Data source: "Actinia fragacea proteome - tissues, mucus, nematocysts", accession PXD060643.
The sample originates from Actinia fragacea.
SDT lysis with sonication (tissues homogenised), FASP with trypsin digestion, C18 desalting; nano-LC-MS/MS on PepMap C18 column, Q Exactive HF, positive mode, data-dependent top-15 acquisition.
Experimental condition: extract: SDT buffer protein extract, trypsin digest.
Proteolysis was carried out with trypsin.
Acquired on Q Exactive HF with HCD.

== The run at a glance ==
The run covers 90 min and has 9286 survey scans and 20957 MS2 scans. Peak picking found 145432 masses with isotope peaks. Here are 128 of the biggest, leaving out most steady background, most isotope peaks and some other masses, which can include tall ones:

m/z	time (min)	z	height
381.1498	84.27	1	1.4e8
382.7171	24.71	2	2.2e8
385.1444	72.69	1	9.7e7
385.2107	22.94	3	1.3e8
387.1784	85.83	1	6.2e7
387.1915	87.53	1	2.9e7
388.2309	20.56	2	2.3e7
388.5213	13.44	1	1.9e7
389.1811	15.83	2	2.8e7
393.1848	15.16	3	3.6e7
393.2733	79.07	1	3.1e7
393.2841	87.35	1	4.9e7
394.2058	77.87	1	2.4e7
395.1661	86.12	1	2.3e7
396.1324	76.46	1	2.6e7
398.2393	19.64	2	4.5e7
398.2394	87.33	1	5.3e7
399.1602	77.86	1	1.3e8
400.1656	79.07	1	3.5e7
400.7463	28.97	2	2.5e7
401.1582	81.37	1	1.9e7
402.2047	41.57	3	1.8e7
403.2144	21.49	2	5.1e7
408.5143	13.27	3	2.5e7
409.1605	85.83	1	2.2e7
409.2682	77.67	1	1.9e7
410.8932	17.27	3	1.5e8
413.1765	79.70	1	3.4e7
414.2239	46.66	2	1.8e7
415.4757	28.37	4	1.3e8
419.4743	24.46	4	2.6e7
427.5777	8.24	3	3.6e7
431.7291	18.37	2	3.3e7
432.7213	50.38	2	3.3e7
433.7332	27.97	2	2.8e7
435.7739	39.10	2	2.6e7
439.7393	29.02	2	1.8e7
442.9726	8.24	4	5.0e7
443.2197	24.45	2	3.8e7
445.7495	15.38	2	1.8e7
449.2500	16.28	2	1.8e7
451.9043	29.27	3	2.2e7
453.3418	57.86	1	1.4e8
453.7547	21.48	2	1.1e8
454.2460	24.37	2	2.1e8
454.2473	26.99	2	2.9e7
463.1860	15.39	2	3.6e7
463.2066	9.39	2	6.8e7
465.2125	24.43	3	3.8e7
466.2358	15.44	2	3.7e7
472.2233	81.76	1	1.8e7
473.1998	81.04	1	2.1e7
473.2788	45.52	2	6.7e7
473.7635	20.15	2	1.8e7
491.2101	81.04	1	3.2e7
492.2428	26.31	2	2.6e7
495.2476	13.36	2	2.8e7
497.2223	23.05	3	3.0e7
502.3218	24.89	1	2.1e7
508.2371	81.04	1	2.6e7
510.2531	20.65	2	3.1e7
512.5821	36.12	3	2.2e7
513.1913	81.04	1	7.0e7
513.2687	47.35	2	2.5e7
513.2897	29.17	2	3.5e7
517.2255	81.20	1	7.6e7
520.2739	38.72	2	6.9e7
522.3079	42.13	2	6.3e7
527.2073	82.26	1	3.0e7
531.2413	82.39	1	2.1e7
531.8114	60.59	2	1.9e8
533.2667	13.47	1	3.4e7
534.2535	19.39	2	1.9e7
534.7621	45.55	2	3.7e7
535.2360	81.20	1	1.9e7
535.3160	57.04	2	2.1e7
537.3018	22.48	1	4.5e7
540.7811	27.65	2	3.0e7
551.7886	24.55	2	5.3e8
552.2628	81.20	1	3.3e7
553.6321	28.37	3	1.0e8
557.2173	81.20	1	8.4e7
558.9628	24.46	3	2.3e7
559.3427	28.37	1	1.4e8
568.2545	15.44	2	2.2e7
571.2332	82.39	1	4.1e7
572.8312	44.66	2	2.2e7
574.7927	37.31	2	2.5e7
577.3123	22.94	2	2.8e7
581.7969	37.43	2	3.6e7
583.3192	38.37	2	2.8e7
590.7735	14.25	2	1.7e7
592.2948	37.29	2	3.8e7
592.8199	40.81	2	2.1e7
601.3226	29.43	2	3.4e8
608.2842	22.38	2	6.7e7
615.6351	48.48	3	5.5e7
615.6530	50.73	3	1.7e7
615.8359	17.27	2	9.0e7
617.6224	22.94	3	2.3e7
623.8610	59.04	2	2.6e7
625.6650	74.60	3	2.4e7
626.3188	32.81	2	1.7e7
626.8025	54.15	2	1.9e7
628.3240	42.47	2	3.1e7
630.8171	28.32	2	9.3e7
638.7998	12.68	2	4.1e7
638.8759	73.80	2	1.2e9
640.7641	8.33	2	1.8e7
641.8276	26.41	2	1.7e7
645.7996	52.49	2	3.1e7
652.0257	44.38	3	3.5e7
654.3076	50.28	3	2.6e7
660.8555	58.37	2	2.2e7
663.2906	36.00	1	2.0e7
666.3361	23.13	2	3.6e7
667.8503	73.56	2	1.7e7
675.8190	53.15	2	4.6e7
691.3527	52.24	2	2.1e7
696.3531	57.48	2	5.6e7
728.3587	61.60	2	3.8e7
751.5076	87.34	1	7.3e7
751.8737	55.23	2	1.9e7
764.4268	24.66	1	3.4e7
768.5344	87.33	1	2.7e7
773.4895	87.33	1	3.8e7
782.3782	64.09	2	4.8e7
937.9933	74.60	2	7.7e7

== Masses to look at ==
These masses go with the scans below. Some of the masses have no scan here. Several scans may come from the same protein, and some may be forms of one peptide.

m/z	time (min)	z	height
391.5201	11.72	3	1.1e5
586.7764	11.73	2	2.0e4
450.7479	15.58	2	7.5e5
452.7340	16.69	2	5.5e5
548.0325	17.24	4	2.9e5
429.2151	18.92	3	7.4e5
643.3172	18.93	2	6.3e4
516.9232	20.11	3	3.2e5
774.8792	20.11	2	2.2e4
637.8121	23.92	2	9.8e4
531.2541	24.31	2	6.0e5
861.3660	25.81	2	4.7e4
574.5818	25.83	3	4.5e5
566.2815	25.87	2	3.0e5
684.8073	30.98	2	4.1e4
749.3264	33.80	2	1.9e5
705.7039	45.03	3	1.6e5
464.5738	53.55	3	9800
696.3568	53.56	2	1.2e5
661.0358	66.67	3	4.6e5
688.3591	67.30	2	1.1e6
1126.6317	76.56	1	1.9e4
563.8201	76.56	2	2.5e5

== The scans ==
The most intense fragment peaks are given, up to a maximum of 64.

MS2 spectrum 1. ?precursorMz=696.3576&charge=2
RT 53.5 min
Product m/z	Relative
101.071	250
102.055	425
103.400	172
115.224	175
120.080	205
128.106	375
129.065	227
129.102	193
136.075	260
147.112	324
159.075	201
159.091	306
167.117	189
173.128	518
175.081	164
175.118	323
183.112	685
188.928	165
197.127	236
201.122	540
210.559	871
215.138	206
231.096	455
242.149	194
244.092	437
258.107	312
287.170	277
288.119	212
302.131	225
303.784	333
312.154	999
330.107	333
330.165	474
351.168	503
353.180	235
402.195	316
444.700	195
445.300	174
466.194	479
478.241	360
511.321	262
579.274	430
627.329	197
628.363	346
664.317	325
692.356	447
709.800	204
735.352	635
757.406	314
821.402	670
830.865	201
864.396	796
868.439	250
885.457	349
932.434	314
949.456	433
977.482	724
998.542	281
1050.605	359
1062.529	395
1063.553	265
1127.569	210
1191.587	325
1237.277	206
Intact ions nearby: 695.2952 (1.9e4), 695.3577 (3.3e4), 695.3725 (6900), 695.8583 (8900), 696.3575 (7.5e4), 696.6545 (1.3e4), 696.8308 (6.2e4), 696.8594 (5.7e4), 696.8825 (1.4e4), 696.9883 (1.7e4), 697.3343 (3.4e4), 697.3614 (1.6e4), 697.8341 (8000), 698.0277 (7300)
Peak labels: b_3-H2O (312.154) | b_2-H2O (183.112) | y_7 (821.402) | b_2 (201.122) | a_2 (173.128) | y_3 (351.168) | y_4 (466.194) | b_3 (330.165) | y_6 (692.356) | y_8 (949.456) | y_5 (579.274) | immonium E (102.055) | y_9 (1062.529) | y_8-CH4SO (885.457) | y_6-CH4SO (628.363) | y_10 (1191.587) | y_1 (147.112) | y_7-H2O++ (402.195) | y_7-CH4SO (757.406) | y_8-NH3 (932.434) | y_9-CH4SO (998.542) | y_3-CH4SO (287.170) | immonium Q (101.071) | y_1-H2O (129.102)
Call: VTELQEIIDGM[+15.9949]K, confident
From: GRIP and coiled-coil domain-containing protein 2-like (LOC116301995, A0A6P8IJG5, Actinia tenebrosa)

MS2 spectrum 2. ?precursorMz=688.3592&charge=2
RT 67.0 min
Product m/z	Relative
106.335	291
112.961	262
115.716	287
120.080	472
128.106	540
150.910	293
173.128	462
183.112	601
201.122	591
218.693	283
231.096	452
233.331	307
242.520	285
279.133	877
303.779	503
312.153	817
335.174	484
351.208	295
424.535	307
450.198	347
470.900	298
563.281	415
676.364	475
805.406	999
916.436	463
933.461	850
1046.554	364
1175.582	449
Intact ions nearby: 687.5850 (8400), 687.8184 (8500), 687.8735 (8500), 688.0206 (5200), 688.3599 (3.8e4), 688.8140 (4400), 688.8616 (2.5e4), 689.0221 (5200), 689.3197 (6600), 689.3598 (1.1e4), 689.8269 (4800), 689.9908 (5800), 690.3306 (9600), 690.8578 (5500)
Against scan 1, the neutral mass is about 16.00 Da lighter. The peaks in common include scan 1's b_2. Shifted by that mass: that scan's y_3 to 335.174, y_4 to 450.198, y_5 to 563.281, y_6 to 676.364, y_7 to 805.406.
Peak labels: y_7 (805.406) | y_8 (933.461) | b_3-H2O (312.153) | b_2-H2O (183.112) | b_2 (201.122) | y_3 (335.174) | y_6 (676.364) | y_8-NH3 (916.436) | a_2 (173.128) | int. TE (231.096) | y_10 (1175.582) | y_5 (563.281) | y_9 (1046.554) | y_4 (450.198)
Call: VTELQEIIDGMK, confident
From: GRIP and coiled-coil domain-containing protein 2-like (LOC116301995, A0A6P8IJG5, Actinia tenebrosa)

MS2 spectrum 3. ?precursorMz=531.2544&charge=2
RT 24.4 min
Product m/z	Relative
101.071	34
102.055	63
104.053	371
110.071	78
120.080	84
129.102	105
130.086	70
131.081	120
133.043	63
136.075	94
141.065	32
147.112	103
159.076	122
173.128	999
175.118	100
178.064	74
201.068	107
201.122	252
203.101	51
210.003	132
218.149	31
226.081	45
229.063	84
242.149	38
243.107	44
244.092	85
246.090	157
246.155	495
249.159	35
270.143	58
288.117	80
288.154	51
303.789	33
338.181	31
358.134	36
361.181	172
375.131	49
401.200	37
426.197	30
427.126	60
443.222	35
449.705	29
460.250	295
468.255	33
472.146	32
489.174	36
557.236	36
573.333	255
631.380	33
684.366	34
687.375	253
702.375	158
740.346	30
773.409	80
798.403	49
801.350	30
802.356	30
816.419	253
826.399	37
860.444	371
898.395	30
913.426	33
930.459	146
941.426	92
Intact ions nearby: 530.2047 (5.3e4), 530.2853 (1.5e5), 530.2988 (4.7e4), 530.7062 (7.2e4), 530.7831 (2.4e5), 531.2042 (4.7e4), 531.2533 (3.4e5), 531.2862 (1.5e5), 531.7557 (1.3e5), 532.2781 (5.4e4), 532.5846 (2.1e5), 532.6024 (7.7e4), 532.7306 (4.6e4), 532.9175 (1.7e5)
Peak labels: y_2 (246.155) | immonium M (104.053) | y_4 (460.250) | y_5 (573.333) | y_7 (816.419) | y_6 (687.375) | y_3 (361.181) | b_2 (246.090) | y_8 (930.459) | y_1 (175.118) | b_2-NH3 (229.063) | immonium E (102.055) | b_3 (375.131) | y_7-H2O (798.403) | int. NEN (358.134) | b_4 (489.174) | y_4-NH3 (443.222) | y_8-NH3 (913.426) | b_4-NH3 (472.146)
Call: MNENLVDAR, confident
From: GRIP and coiled-coil domain-containing protein 2-like (LOC116301995, A0A6P8IJG5, Actinia tenebrosa)

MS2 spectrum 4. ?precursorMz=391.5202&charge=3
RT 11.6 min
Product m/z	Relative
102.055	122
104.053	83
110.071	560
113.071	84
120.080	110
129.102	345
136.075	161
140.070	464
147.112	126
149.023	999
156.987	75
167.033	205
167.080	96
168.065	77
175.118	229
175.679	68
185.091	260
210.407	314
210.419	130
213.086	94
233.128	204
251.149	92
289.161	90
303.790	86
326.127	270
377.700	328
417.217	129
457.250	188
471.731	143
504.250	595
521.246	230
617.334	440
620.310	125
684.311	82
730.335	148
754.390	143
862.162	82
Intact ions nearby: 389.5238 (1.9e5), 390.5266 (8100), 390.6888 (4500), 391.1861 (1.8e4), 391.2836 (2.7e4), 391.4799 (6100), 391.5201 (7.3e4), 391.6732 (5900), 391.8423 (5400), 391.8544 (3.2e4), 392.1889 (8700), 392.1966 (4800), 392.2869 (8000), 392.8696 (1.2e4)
Peak labels: y_4 (504.250) | immonium H (110.071) | y_5 (617.334) | y_6++ (377.700) | int. GMH (326.127) | y_1 (175.118) | y_6 (754.390) | y_8++ (471.731) | y_3 (417.217) | a_1 (102.055) | b_2-H2O (213.086) | y_2 (289.161) | immonium M (104.053)
Call: ETGMHLSQNR, confident
From: GRIP and coiled-coil domain-containing protein 2-like (LOC116301995, A0A6P8IJG5, Actinia tenebrosa)

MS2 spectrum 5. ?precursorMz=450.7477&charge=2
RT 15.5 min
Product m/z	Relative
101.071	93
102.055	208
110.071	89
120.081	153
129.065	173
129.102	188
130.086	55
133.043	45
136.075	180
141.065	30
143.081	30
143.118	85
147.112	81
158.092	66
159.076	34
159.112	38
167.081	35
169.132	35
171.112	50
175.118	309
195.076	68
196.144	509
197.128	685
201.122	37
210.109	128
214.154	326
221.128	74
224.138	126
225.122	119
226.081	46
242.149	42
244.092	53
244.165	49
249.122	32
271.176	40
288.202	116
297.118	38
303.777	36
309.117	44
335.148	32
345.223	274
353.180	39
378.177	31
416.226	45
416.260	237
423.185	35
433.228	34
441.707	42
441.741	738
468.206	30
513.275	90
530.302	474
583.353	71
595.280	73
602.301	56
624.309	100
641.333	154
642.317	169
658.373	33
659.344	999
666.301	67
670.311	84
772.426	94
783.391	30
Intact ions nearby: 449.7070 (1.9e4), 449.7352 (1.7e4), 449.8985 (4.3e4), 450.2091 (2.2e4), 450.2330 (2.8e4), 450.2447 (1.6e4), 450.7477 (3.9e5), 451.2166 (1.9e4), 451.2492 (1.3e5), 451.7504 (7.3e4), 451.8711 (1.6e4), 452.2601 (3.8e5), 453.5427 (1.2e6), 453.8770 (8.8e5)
Peak labels: y_6 (659.344) | precursor-H2O++ (441.741) | y_5 (530.302) | a_2 (214.154) | y_1 (175.118) | y_3 (345.223) | y_4 (416.260) | immonium E (102.055) | int. AG (129.065) | y_6-NH3 (642.317) | y_6-H2O (641.333) | b_2-H2O (224.138) | b_2-NH3 (225.122) | y_2 (288.202) | y_7 (772.426) | a_1 (101.071) | y_5-NH3 (513.275) | int. GL-CO (143.118) | b_6-H2O (595.280) | y_1-NH3 (158.092) | int. EN (244.092) | int. GL (171.112) | int. EN-H2O (226.081) | b_2 (242.149) | y_2-NH3 (271.176) | b_3-H2O (353.180) | b_4-NH3 (468.206)
Call: QIENAGLR, confident
From: GRIP and coiled-coil domain-containing protein 2-like (LOC116301995, A0A6P8IJG5, Actinia tenebrosa)

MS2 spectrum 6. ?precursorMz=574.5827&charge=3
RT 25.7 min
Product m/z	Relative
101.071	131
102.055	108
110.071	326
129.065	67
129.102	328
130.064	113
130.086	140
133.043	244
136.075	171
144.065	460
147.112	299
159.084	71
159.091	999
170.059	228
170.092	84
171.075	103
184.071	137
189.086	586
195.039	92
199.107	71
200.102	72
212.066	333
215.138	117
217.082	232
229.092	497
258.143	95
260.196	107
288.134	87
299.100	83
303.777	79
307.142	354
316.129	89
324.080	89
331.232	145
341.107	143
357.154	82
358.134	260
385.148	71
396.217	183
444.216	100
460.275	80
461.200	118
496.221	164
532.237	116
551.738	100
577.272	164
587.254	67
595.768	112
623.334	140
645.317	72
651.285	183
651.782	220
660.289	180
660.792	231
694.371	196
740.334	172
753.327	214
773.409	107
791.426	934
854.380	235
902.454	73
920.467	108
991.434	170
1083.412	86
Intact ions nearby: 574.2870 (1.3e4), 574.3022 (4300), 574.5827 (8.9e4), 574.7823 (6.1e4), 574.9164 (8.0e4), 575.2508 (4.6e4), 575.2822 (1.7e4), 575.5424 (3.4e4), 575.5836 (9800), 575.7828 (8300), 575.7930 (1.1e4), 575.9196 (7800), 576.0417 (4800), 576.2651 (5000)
Peak labels: immonium W (159.091) | a_2 (189.086) | y_2 (307.142) | y_1-H2O (129.102) | immonium H (110.071) | y_1 (147.112) | immonium C(cam) (133.043) | y_7 (854.380) | b_2 (217.082) | y_11++ isotope (660.792) | y_11-H2O++ isotope (651.782) | y_12++ (753.327) | y_11-H2O++ (651.285) | y_11++ (660.289) | y_6 (740.334) | immonium Y (136.075) | y_8 (991.434) | y_5 (577.272) | y_8++ (496.221) | y_1-NH3 (130.086) | immonium Q (101.071) | y_10++ (595.768) | immonium E (102.055) | y_9-NH3++ (551.738) | int. WE (316.129) | int. TW (288.134) | int. AQ (200.102) | b_3-H2O (385.148) | y_10-NH3++ (587.254)
Call: DTWEAQHNYGNVC[+57.0215]K, confident
From: GRIP and coiled-coil domain-containing protein 2-like (LOC116301995, A0A6P8IJG5, Actinia tenebrosa)

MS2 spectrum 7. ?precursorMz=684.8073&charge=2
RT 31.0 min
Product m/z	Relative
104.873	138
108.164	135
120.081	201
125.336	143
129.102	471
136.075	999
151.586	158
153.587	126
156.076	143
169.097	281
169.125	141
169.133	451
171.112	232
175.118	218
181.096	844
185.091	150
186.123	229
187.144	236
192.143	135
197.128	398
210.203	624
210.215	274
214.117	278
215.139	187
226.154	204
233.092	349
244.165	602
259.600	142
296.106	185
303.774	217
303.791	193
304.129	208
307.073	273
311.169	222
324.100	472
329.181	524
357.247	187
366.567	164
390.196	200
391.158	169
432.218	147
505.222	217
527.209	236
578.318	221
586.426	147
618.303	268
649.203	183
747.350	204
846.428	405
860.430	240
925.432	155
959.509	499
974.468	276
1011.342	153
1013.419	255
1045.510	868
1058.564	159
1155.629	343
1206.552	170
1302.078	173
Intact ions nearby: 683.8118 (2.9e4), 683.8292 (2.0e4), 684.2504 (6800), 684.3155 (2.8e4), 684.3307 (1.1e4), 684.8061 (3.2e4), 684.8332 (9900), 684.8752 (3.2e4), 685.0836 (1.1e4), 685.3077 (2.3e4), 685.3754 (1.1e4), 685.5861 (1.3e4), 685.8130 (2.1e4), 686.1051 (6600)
Peak labels: immonium Y (136.075) | y_9 (1045.510) | b_2 (324.100) | y_1-H2O (129.102) | y_8 (974.468) | y_5 (618.303) | y_7 (860.430) | y_4 (505.222) | y_6 (747.350) | y_3 (390.196) | a_2 (296.106)
Call: YC[+57.0215]ANLEIDNEK, confident
From: GRIP and coiled-coil domain-containing protein 2-like (LOC116301995, A0A6P8IJG5, Actinia tenebrosa)

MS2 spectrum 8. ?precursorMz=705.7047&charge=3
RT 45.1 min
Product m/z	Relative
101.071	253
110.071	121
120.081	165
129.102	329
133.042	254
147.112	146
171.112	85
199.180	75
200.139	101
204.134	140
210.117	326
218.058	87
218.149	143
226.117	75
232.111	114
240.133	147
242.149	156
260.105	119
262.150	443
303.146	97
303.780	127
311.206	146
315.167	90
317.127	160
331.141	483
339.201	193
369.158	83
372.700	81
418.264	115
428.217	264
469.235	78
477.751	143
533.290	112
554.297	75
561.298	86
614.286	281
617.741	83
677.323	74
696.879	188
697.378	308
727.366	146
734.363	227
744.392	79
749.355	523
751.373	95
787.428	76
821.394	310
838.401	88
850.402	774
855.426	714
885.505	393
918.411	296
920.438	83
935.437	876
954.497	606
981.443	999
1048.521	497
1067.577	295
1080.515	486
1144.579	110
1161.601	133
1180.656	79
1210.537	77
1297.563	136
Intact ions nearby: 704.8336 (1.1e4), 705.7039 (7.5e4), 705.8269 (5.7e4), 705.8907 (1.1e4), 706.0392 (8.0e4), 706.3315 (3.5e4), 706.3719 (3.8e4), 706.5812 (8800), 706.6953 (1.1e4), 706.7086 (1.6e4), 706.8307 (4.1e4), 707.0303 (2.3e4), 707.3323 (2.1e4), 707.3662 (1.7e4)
Peak labels: y_9 (935.437) | b_7 (855.426) | b_8 (954.497) | y_10 (1048.521) | y_1-H2O (129.102) | y_8 (821.394) | y_9-NH3 (918.411) | b_9 (1067.577) | b_5 (614.286) | b_7++ (428.217) | immonium Q (101.071) | y_7 (734.363) | b_6 (727.366) | y_1 (147.112) | b_8++ (477.751) | y_2 (218.149) | y_11 (1161.601) | y_4 (418.264) | y_5 (533.290) | y_11-NH3 (1144.579) | y_2-H2O (200.139) | y_6-H2O++ (315.167) | b_7-NH3 (838.401) | b_10 (1180.656) | b_8-NH3++ (469.235) | b_2-NH3 (226.117)
Call: KNNQELQVLLNSSNDSIAK, confident
From: GRIP and coiled-coil domain-containing protein 2-like (LOC116301995, A0A6P8IJG5, Actinia tenebrosa)

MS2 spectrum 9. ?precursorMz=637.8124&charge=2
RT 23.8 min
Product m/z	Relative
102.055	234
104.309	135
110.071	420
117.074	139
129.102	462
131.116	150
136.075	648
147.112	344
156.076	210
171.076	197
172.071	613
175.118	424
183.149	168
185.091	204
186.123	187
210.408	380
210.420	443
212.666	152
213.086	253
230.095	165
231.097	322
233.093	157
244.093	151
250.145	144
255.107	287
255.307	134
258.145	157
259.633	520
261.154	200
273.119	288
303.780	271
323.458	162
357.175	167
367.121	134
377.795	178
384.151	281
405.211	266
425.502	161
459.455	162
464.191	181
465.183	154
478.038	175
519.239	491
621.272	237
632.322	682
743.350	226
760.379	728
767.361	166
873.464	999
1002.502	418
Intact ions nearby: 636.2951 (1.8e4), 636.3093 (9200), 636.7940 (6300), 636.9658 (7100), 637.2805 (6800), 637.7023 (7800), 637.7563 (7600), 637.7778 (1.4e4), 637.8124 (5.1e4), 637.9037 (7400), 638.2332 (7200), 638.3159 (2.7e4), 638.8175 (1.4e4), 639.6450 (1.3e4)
Peak labels: y_7 (873.464) | y_6 (760.379) | y_5 (632.322) | b_2 (172.071) | y_4 (519.239) | y_1-H2O (129.102) | y_8 (1002.502) | y_1 (147.112) | b_3 (273.119) | b_3-H2O (255.107) | b_4-H2O (384.151) | immonium E (102.055) | y_6-NH3 (743.350) | int. QLD (357.175) | y_2-H2O (258.145)
Call: GNTELQLDQEK, confident
From: GRIP and coiled-coil domain-containing protein 2-like (LOC116301995, A0A6P8IJG5, Actinia tenebrosa)

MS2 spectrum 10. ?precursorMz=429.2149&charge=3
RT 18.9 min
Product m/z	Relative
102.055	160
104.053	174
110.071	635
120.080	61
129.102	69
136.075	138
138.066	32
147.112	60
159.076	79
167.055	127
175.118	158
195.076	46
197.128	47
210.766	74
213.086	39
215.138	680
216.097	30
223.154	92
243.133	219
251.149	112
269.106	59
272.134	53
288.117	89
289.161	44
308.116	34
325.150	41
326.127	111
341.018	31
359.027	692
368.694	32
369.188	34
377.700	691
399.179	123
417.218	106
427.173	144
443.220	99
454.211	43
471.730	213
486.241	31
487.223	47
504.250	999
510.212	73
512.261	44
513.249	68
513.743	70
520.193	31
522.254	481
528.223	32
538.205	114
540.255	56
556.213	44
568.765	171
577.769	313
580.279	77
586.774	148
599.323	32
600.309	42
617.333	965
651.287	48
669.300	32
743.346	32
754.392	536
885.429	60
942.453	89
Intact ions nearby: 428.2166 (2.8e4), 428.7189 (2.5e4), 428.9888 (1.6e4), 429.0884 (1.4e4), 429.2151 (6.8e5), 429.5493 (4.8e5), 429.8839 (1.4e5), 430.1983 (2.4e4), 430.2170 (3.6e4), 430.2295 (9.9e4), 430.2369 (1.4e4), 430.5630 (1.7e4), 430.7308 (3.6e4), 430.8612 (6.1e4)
Relative to scan 4, the neutral mass is about 113.08 Da heavier. Recurring here: that scan's y_1, y_2, y_3, y_4, y_5, y_6, y_6++ and y_8++.
Peak labels: y_4 (504.250) | y_5 (617.333) | y_6++ (377.700) | a_2 (215.138) | immonium H (110.071) | y_6 (754.392) | y_9++ (522.254) | y_10-H2O++ (577.769) | b_2 (243.133) | y_8++ (471.730) | immonium M (104.053) | immonium E (102.055) | y_1 (175.118) | y_10++ (586.774) | int. TGMH (427.173) | int. HL (251.149) | int. GMH (326.127) | y_3 (417.218) | y_7++ (443.220) | int. HL-CO (223.154) | int. ETG (288.117) | y_8 (942.453) | int. TG (159.076) | y_9-NH3++ (513.743) | y_9-H2O++ (513.249) | y_7 (885.429) | int. MH (269.106) | y_2-NH3 (272.134) | b_6-H2O (651.287) | y_4-NH3 (487.223) | y_2 (289.161) | y_5-NH3 (600.309) | y_6-NH3++ (369.188) | y_6-H2O++ (368.694) | y_5-H2O (599.323) | b_6 (669.300) | y_4-H2O (486.241) | int. SQ (216.097)
Call: LETGMHLSQNR, confident
From: GRIP and coiled-coil domain-containing protein 2-like (LOC116301995, A0A6P8IJG5, Actinia tenebrosa)

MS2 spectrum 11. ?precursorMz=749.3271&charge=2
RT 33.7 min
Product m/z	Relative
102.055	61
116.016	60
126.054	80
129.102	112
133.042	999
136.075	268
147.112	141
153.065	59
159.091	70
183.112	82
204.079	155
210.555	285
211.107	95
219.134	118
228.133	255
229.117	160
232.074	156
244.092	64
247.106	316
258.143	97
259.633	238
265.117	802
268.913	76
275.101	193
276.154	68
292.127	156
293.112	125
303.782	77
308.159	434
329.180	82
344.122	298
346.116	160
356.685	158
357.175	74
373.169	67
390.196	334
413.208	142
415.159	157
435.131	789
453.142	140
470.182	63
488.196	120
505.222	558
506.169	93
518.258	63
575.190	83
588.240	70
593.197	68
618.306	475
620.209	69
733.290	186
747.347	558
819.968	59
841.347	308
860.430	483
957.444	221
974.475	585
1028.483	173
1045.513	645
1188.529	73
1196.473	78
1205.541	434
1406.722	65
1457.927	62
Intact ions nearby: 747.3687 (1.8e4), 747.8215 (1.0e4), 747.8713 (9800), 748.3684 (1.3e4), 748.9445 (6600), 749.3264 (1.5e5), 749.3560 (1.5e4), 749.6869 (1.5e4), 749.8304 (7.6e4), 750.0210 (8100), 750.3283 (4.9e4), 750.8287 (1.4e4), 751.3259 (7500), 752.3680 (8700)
Compared with scan 7, the neutral mass is about 129.04 Da heavier. Shared peaks include that scan's y_3, y_4, y_5, y_6, y_7, y_8 and y_9. Moved by the same mass: that scan's b_2 to 453.142 (b_3 here).
Peak labels: immonium C(cam) (133.042) | a_2 (265.117) | b_3-H2O (435.131) | y_9 (1045.513) | y_8 (974.475) | y_6 (747.347) | y_4 (505.222) | y_7 (860.430) | y_5 (618.306) | y_10 (1205.541) | y_3 (390.196) | immonium Y (136.075) | int. NL (228.133) | y_8-NH3 (957.444) | b_2-H2O (275.101) | b_6-H2O (733.290) | y_9-NH3 (1028.483) | int. ID (229.117) | int. C[+57.0215]AN (346.116) | int. C[+57.0215]A (232.074) | int. C[+57.0215]A-CO (204.079) | y_1 (147.112) | b_3 (453.142) | b_2 (293.112) | y_4-NH3 (488.196) | y_1-H2O (129.102) | y_2-H2O (258.143) | b_4-H2O (506.169) | int. NLE (357.175) | b_5-H2O (620.209) | y_2 (276.154) | y_3-NH3 (373.169) | int. NE (244.092) | a_1 (102.055)
Call: EYC[+57.0215]ANLEIDNEK, confident
From: GRIP and coiled-coil domain-containing protein 2-like (LOC116301995, A0A6P8IJG5, Actinia tenebrosa)

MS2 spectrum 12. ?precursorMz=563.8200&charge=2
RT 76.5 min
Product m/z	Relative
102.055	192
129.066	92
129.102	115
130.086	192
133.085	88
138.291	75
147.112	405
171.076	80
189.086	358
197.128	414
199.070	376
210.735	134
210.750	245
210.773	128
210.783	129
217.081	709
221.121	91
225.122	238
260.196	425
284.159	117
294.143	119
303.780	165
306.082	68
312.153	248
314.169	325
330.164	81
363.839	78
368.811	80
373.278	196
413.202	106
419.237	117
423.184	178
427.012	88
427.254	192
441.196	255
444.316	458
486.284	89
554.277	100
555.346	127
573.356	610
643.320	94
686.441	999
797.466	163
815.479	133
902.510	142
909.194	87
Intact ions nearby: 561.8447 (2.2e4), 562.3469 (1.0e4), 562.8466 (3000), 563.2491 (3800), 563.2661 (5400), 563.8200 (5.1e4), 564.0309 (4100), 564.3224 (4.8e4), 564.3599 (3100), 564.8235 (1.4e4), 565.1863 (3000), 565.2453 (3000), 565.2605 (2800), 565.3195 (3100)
Peak labels: y_6 (686.441) | int. SE (217.081) | y_5 (573.356) | y_4 (444.316) | y_2 (260.196) | a_2 (197.128) | y_1 (147.112) | int. SE-H2O (199.070) | int. SE-CO (189.086) | int. LEA (314.169) | b_4 (441.196) | b_3 (312.153) | b_2 (225.122) | y_3 (373.278) | int. LEAL (427.254) | y_1-NH3 (130.086) | immonium E (102.055) | b_4-H2O (423.184) | y_7-H2O (797.466) | y_8 (902.510) | y_7 (815.479) | y_5-H2O (555.346) | b_3-H2O (294.143) | a_3 (284.159) | y_1-H2O (129.102) | a_4 (413.202) | b_5 (554.277) | int. ISE (330.164)
Call: [-17.0265]-QISELEALLK, confident
From: GRIP and coiled-coil domain-containing protein 2-like (LOC116301995, A0A6P8IJG5, Actinia tenebrosa)

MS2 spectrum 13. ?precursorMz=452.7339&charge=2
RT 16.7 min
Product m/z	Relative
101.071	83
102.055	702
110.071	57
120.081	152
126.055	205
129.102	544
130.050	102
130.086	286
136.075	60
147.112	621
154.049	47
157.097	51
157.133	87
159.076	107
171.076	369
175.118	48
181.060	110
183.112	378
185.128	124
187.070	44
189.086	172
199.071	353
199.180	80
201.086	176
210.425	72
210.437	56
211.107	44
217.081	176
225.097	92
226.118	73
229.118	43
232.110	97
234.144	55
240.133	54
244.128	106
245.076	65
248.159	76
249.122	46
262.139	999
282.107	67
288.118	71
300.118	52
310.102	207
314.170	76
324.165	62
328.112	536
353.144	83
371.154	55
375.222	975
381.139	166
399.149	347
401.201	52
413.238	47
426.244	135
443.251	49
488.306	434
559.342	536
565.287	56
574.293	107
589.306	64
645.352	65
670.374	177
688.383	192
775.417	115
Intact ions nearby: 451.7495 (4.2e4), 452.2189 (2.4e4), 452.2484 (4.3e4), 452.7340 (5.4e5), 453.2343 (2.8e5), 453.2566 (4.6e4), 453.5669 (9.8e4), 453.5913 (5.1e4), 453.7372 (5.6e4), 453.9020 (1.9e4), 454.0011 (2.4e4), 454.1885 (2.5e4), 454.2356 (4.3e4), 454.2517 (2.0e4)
Peak labels: y_2 (262.139) | y_3 (375.222) | a_1 (102.055) | y_1 (147.112) | y_1-H2O (129.102) | y_5 (559.342) | b_3-H2O (328.112) | y_4 (488.306) | b_2-H2O (199.071) | b_4-H2O (399.149) | y_1-NH3 (130.086) | y_6 (688.383) | y_6-H2O (670.374) | b_2 (217.081) | int. EA (201.086) | a_2 (189.086) | int. AI (185.128) | y_7 (775.417) | y_2-H2O (244.128) | int. AI-CO (157.133) | int. EAI (314.170) | int. SEA (288.118) | int. SEAI (401.201) | int. AIID (413.238) | int. ID (229.118)
Call: ESEAIIDK, confident
From: GRIP and coiled-coil domain-containing protein 2-like (LOC116301995, A0A6P8IJG5, Actinia tenebrosa)

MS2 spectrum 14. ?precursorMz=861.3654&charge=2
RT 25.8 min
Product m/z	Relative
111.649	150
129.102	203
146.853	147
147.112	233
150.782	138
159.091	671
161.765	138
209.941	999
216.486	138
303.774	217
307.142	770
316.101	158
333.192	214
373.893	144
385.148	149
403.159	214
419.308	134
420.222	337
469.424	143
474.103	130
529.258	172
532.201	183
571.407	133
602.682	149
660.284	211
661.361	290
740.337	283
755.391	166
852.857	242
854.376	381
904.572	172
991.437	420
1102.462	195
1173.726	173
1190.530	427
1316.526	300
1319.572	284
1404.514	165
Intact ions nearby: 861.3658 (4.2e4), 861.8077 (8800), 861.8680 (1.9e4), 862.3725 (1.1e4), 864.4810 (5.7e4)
Same neutral mass as scan 6, in a different charge state and at about the same time. Recurring here: scan 6's y_1, y_2, y_6, y_7, y_8 and y_11++.
Peak labels: y_2 (307.142) | immonium W (159.091) | y_10 (1190.530) | y_8 (991.437) | y_7 (854.376) | b_11 (1316.526) | y_11 (1319.572) | y_6 (740.337) | precursor-NH3++ (852.857) | y_1 (147.112) | b_3 (403.159) | y_11++ (660.284) | y_1-H2O (129.102) | y_9-NH3 (1102.462) | b_4 (532.201) | b_3-H2O (385.148)
Call: DTWEAQHNYGNVC[+57.0215]K, confident
From: GRIP and coiled-coil domain-containing protein 2-like (LOC116301995, A0A6P8IJG5, Actinia tenebrosa)

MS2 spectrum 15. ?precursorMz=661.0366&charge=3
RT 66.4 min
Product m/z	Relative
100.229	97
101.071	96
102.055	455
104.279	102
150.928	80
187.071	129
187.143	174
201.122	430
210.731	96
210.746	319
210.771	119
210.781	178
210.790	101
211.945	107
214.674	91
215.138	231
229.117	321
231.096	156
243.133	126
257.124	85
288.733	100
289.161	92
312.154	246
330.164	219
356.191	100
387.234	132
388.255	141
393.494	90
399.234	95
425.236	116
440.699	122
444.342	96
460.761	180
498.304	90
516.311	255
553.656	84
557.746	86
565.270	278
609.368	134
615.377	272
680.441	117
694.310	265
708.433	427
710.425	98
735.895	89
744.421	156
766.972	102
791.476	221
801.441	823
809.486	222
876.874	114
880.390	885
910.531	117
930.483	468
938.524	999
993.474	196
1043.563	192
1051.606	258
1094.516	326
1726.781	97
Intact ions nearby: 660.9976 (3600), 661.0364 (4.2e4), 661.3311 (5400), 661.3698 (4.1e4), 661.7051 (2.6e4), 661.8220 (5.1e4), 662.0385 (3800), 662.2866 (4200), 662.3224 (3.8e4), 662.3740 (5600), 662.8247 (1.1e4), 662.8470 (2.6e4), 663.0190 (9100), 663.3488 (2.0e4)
Peak labels: b_8 (938.524) | y_7 (801.441) | y_8 (930.483) | a_1 (102.055) | int. VT (201.122) | b_6 (708.433) | int. EV (229.117) | y_5 (615.377) | b_9 (1051.606) | y_4 (516.311) | int. VTE-H2O (312.154) | a_2 (215.138) | b_7 (809.486) | b_7-H2O (791.476) | int. VTE (330.164) | y_9 (1043.563) | b_8-H2O++ (460.761) | y_6 (744.421) | int. TE (231.096) | y_3 (388.255) | b_5 (609.368) | int. EG (187.071) | b_2 (243.133) | a_6 (680.441) | a_8 (910.531) | int. VQQ (356.191) | immonium Q (101.071) | b_3 (399.234) | y_4-H2O (498.304) | int. QQ (257.124)
Call: D[+14.0157]LRPLVTELEGEVQQLK, tentative / DLR[+14.0157]PLVTELEGEVQQLK, doubtful
The doubt is over which residue is modified.
From: GRIP and coiled-coil domain-containing protein 2-like (LOC116301995, A0A6P8IJG5, Actinia tenebrosa)

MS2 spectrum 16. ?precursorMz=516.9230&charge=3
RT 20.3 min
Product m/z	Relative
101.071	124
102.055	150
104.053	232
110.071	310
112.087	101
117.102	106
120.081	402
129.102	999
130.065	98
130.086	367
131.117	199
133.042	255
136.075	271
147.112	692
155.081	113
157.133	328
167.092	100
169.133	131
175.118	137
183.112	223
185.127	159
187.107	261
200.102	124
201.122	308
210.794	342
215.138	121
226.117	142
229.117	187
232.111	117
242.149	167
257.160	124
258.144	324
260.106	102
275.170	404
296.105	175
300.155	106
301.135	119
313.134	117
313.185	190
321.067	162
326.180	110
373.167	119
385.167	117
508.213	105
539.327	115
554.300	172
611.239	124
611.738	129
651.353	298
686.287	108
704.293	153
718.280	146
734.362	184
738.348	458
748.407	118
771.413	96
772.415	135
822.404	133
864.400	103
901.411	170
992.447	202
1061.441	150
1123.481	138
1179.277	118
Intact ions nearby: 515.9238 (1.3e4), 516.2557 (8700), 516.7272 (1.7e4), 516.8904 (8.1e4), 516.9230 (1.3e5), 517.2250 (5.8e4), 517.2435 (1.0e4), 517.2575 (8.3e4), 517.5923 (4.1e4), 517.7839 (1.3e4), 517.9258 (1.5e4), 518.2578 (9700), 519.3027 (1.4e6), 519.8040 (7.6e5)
Peak labels: y_1-H2O (129.102) | y_1 (147.112) | y_2 (275.170) | y_1-NH3 (130.086) | y_2-NH3 (258.144) | immonium M (104.053) | y_8 (992.447) | b_3 (313.185) | y_6 (734.362) | b_2 (242.149) | immonium E (102.055) | y_9 (1123.481) | y_2-H2O (257.160) | immonium Q (101.071) | y_3-NH3 (373.167)
Call: IQALMEESEKDQK, confident
From: GRIP and coiled-coil domain-containing protein 2-like (LOC116301995, A0A6P8IJG5, Actinia tenebrosa)

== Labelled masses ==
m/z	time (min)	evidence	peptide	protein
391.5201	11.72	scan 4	ETGMHLSQNR	GRIP and coiled-coil domain-containing protein 2-like (A0A6P8IJG5)
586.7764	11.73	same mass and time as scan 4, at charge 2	ETGMHLSQNR	GRIP and coiled-coil domain-containing protein 2-like (A0A6P8IJG5)
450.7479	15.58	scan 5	QIENAGLR	GRIP and coiled-coil domain-containing protein 2-like (A0A6P8IJG5)
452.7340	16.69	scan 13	ESEAIIDK	GRIP and coiled-coil domain-containing protein 2-like (A0A6P8IJG5)
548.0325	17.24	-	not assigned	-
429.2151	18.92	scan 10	LETGMHLSQNR	GRIP and coiled-coil domain-containing protein 2-like (A0A6P8IJG5)
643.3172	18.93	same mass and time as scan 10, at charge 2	LETGMHLSQNR	GRIP and coiled-coil domain-containing protein 2-like (A0A6P8IJG5)
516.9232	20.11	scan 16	IQALMEESEKDQK	GRIP and coiled-coil domain-containing protein 2-like (A0A6P8IJG5)
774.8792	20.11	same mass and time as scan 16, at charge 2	IQALMEESEKDQK	GRIP and coiled-coil domain-containing protein 2-like (A0A6P8IJG5)
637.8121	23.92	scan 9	GNTELQLDQEK	GRIP and coiled-coil domain-containing protein 2-like (A0A6P8IJG5)
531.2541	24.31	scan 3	MNENLVDAR	GRIP and coiled-coil domain-containing protein 2-like (A0A6P8IJG5)
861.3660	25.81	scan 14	DTWEAQHNYGNVC[+57.0215]K	GRIP and coiled-coil domain-containing protein 2-like (A0A6P8IJG5)
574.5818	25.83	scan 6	DTWEAQHNYGNVC[+57.0215]K	GRIP and coiled-coil domain-containing protein 2-like (A0A6P8IJG5)
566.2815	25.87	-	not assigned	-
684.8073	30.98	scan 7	YC[+57.0215]ANLEIDNEK	GRIP and coiled-coil domain-containing protein 2-like (A0A6P8IJG5)
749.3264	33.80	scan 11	EYC[+57.0215]ANLEIDNEK	GRIP and coiled-coil domain-containing protein 2-like (A0A6P8IJG5)
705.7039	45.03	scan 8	KNNQELQVLLNSSNDSIAK	GRIP and coiled-coil domain-containing protein 2-like (A0A6P8IJG5)
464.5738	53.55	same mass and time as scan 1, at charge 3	VTELQEIIDGM[+15.9949]K	GRIP and coiled-coil domain-containing protein 2-like (A0A6P8IJG5)
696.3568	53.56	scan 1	VTELQEIIDGM[+15.9949]K	GRIP and coiled-coil domain-containing protein 2-like (A0A6P8IJG5)
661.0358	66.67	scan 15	D[+14.0157]LRPLVTELEGEVQQLK (site uncertain)	GRIP and coiled-coil domain-containing protein 2-like (A0A6P8IJG5)
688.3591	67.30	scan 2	VTELQEIIDGMK	GRIP and coiled-coil domain-containing protein 2-like (A0A6P8IJG5)
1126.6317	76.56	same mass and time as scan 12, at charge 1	[-17.0265]-QISELEALLK	GRIP and coiled-coil domain-containing protein 2-like (A0A6P8IJG5)
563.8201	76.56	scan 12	[-17.0265]-QISELEALLK	GRIP and coiled-coil domain-containing protein 2-like (A0A6P8IJG5)

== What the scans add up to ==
- Scans 1, 2, 3, 4, 5, 6, 7, 8, 9, 10, 11, 12, 13, 14, 15 and 16: 14 peptides of GRIP and coiled-coil domain-containing protein 2-like (LOC116301995, A0A6P8IJG5, Actinia tenebrosa). These scans cover residues 1343-1355, 1418-1425, 1430-1437, 1455-1465, 1509-1519, 1548-1566, 1617-1628, 1689-1700, 2045-2054, 2115-2128, 2286-2294 and 2348-2364 of its 2836 residues.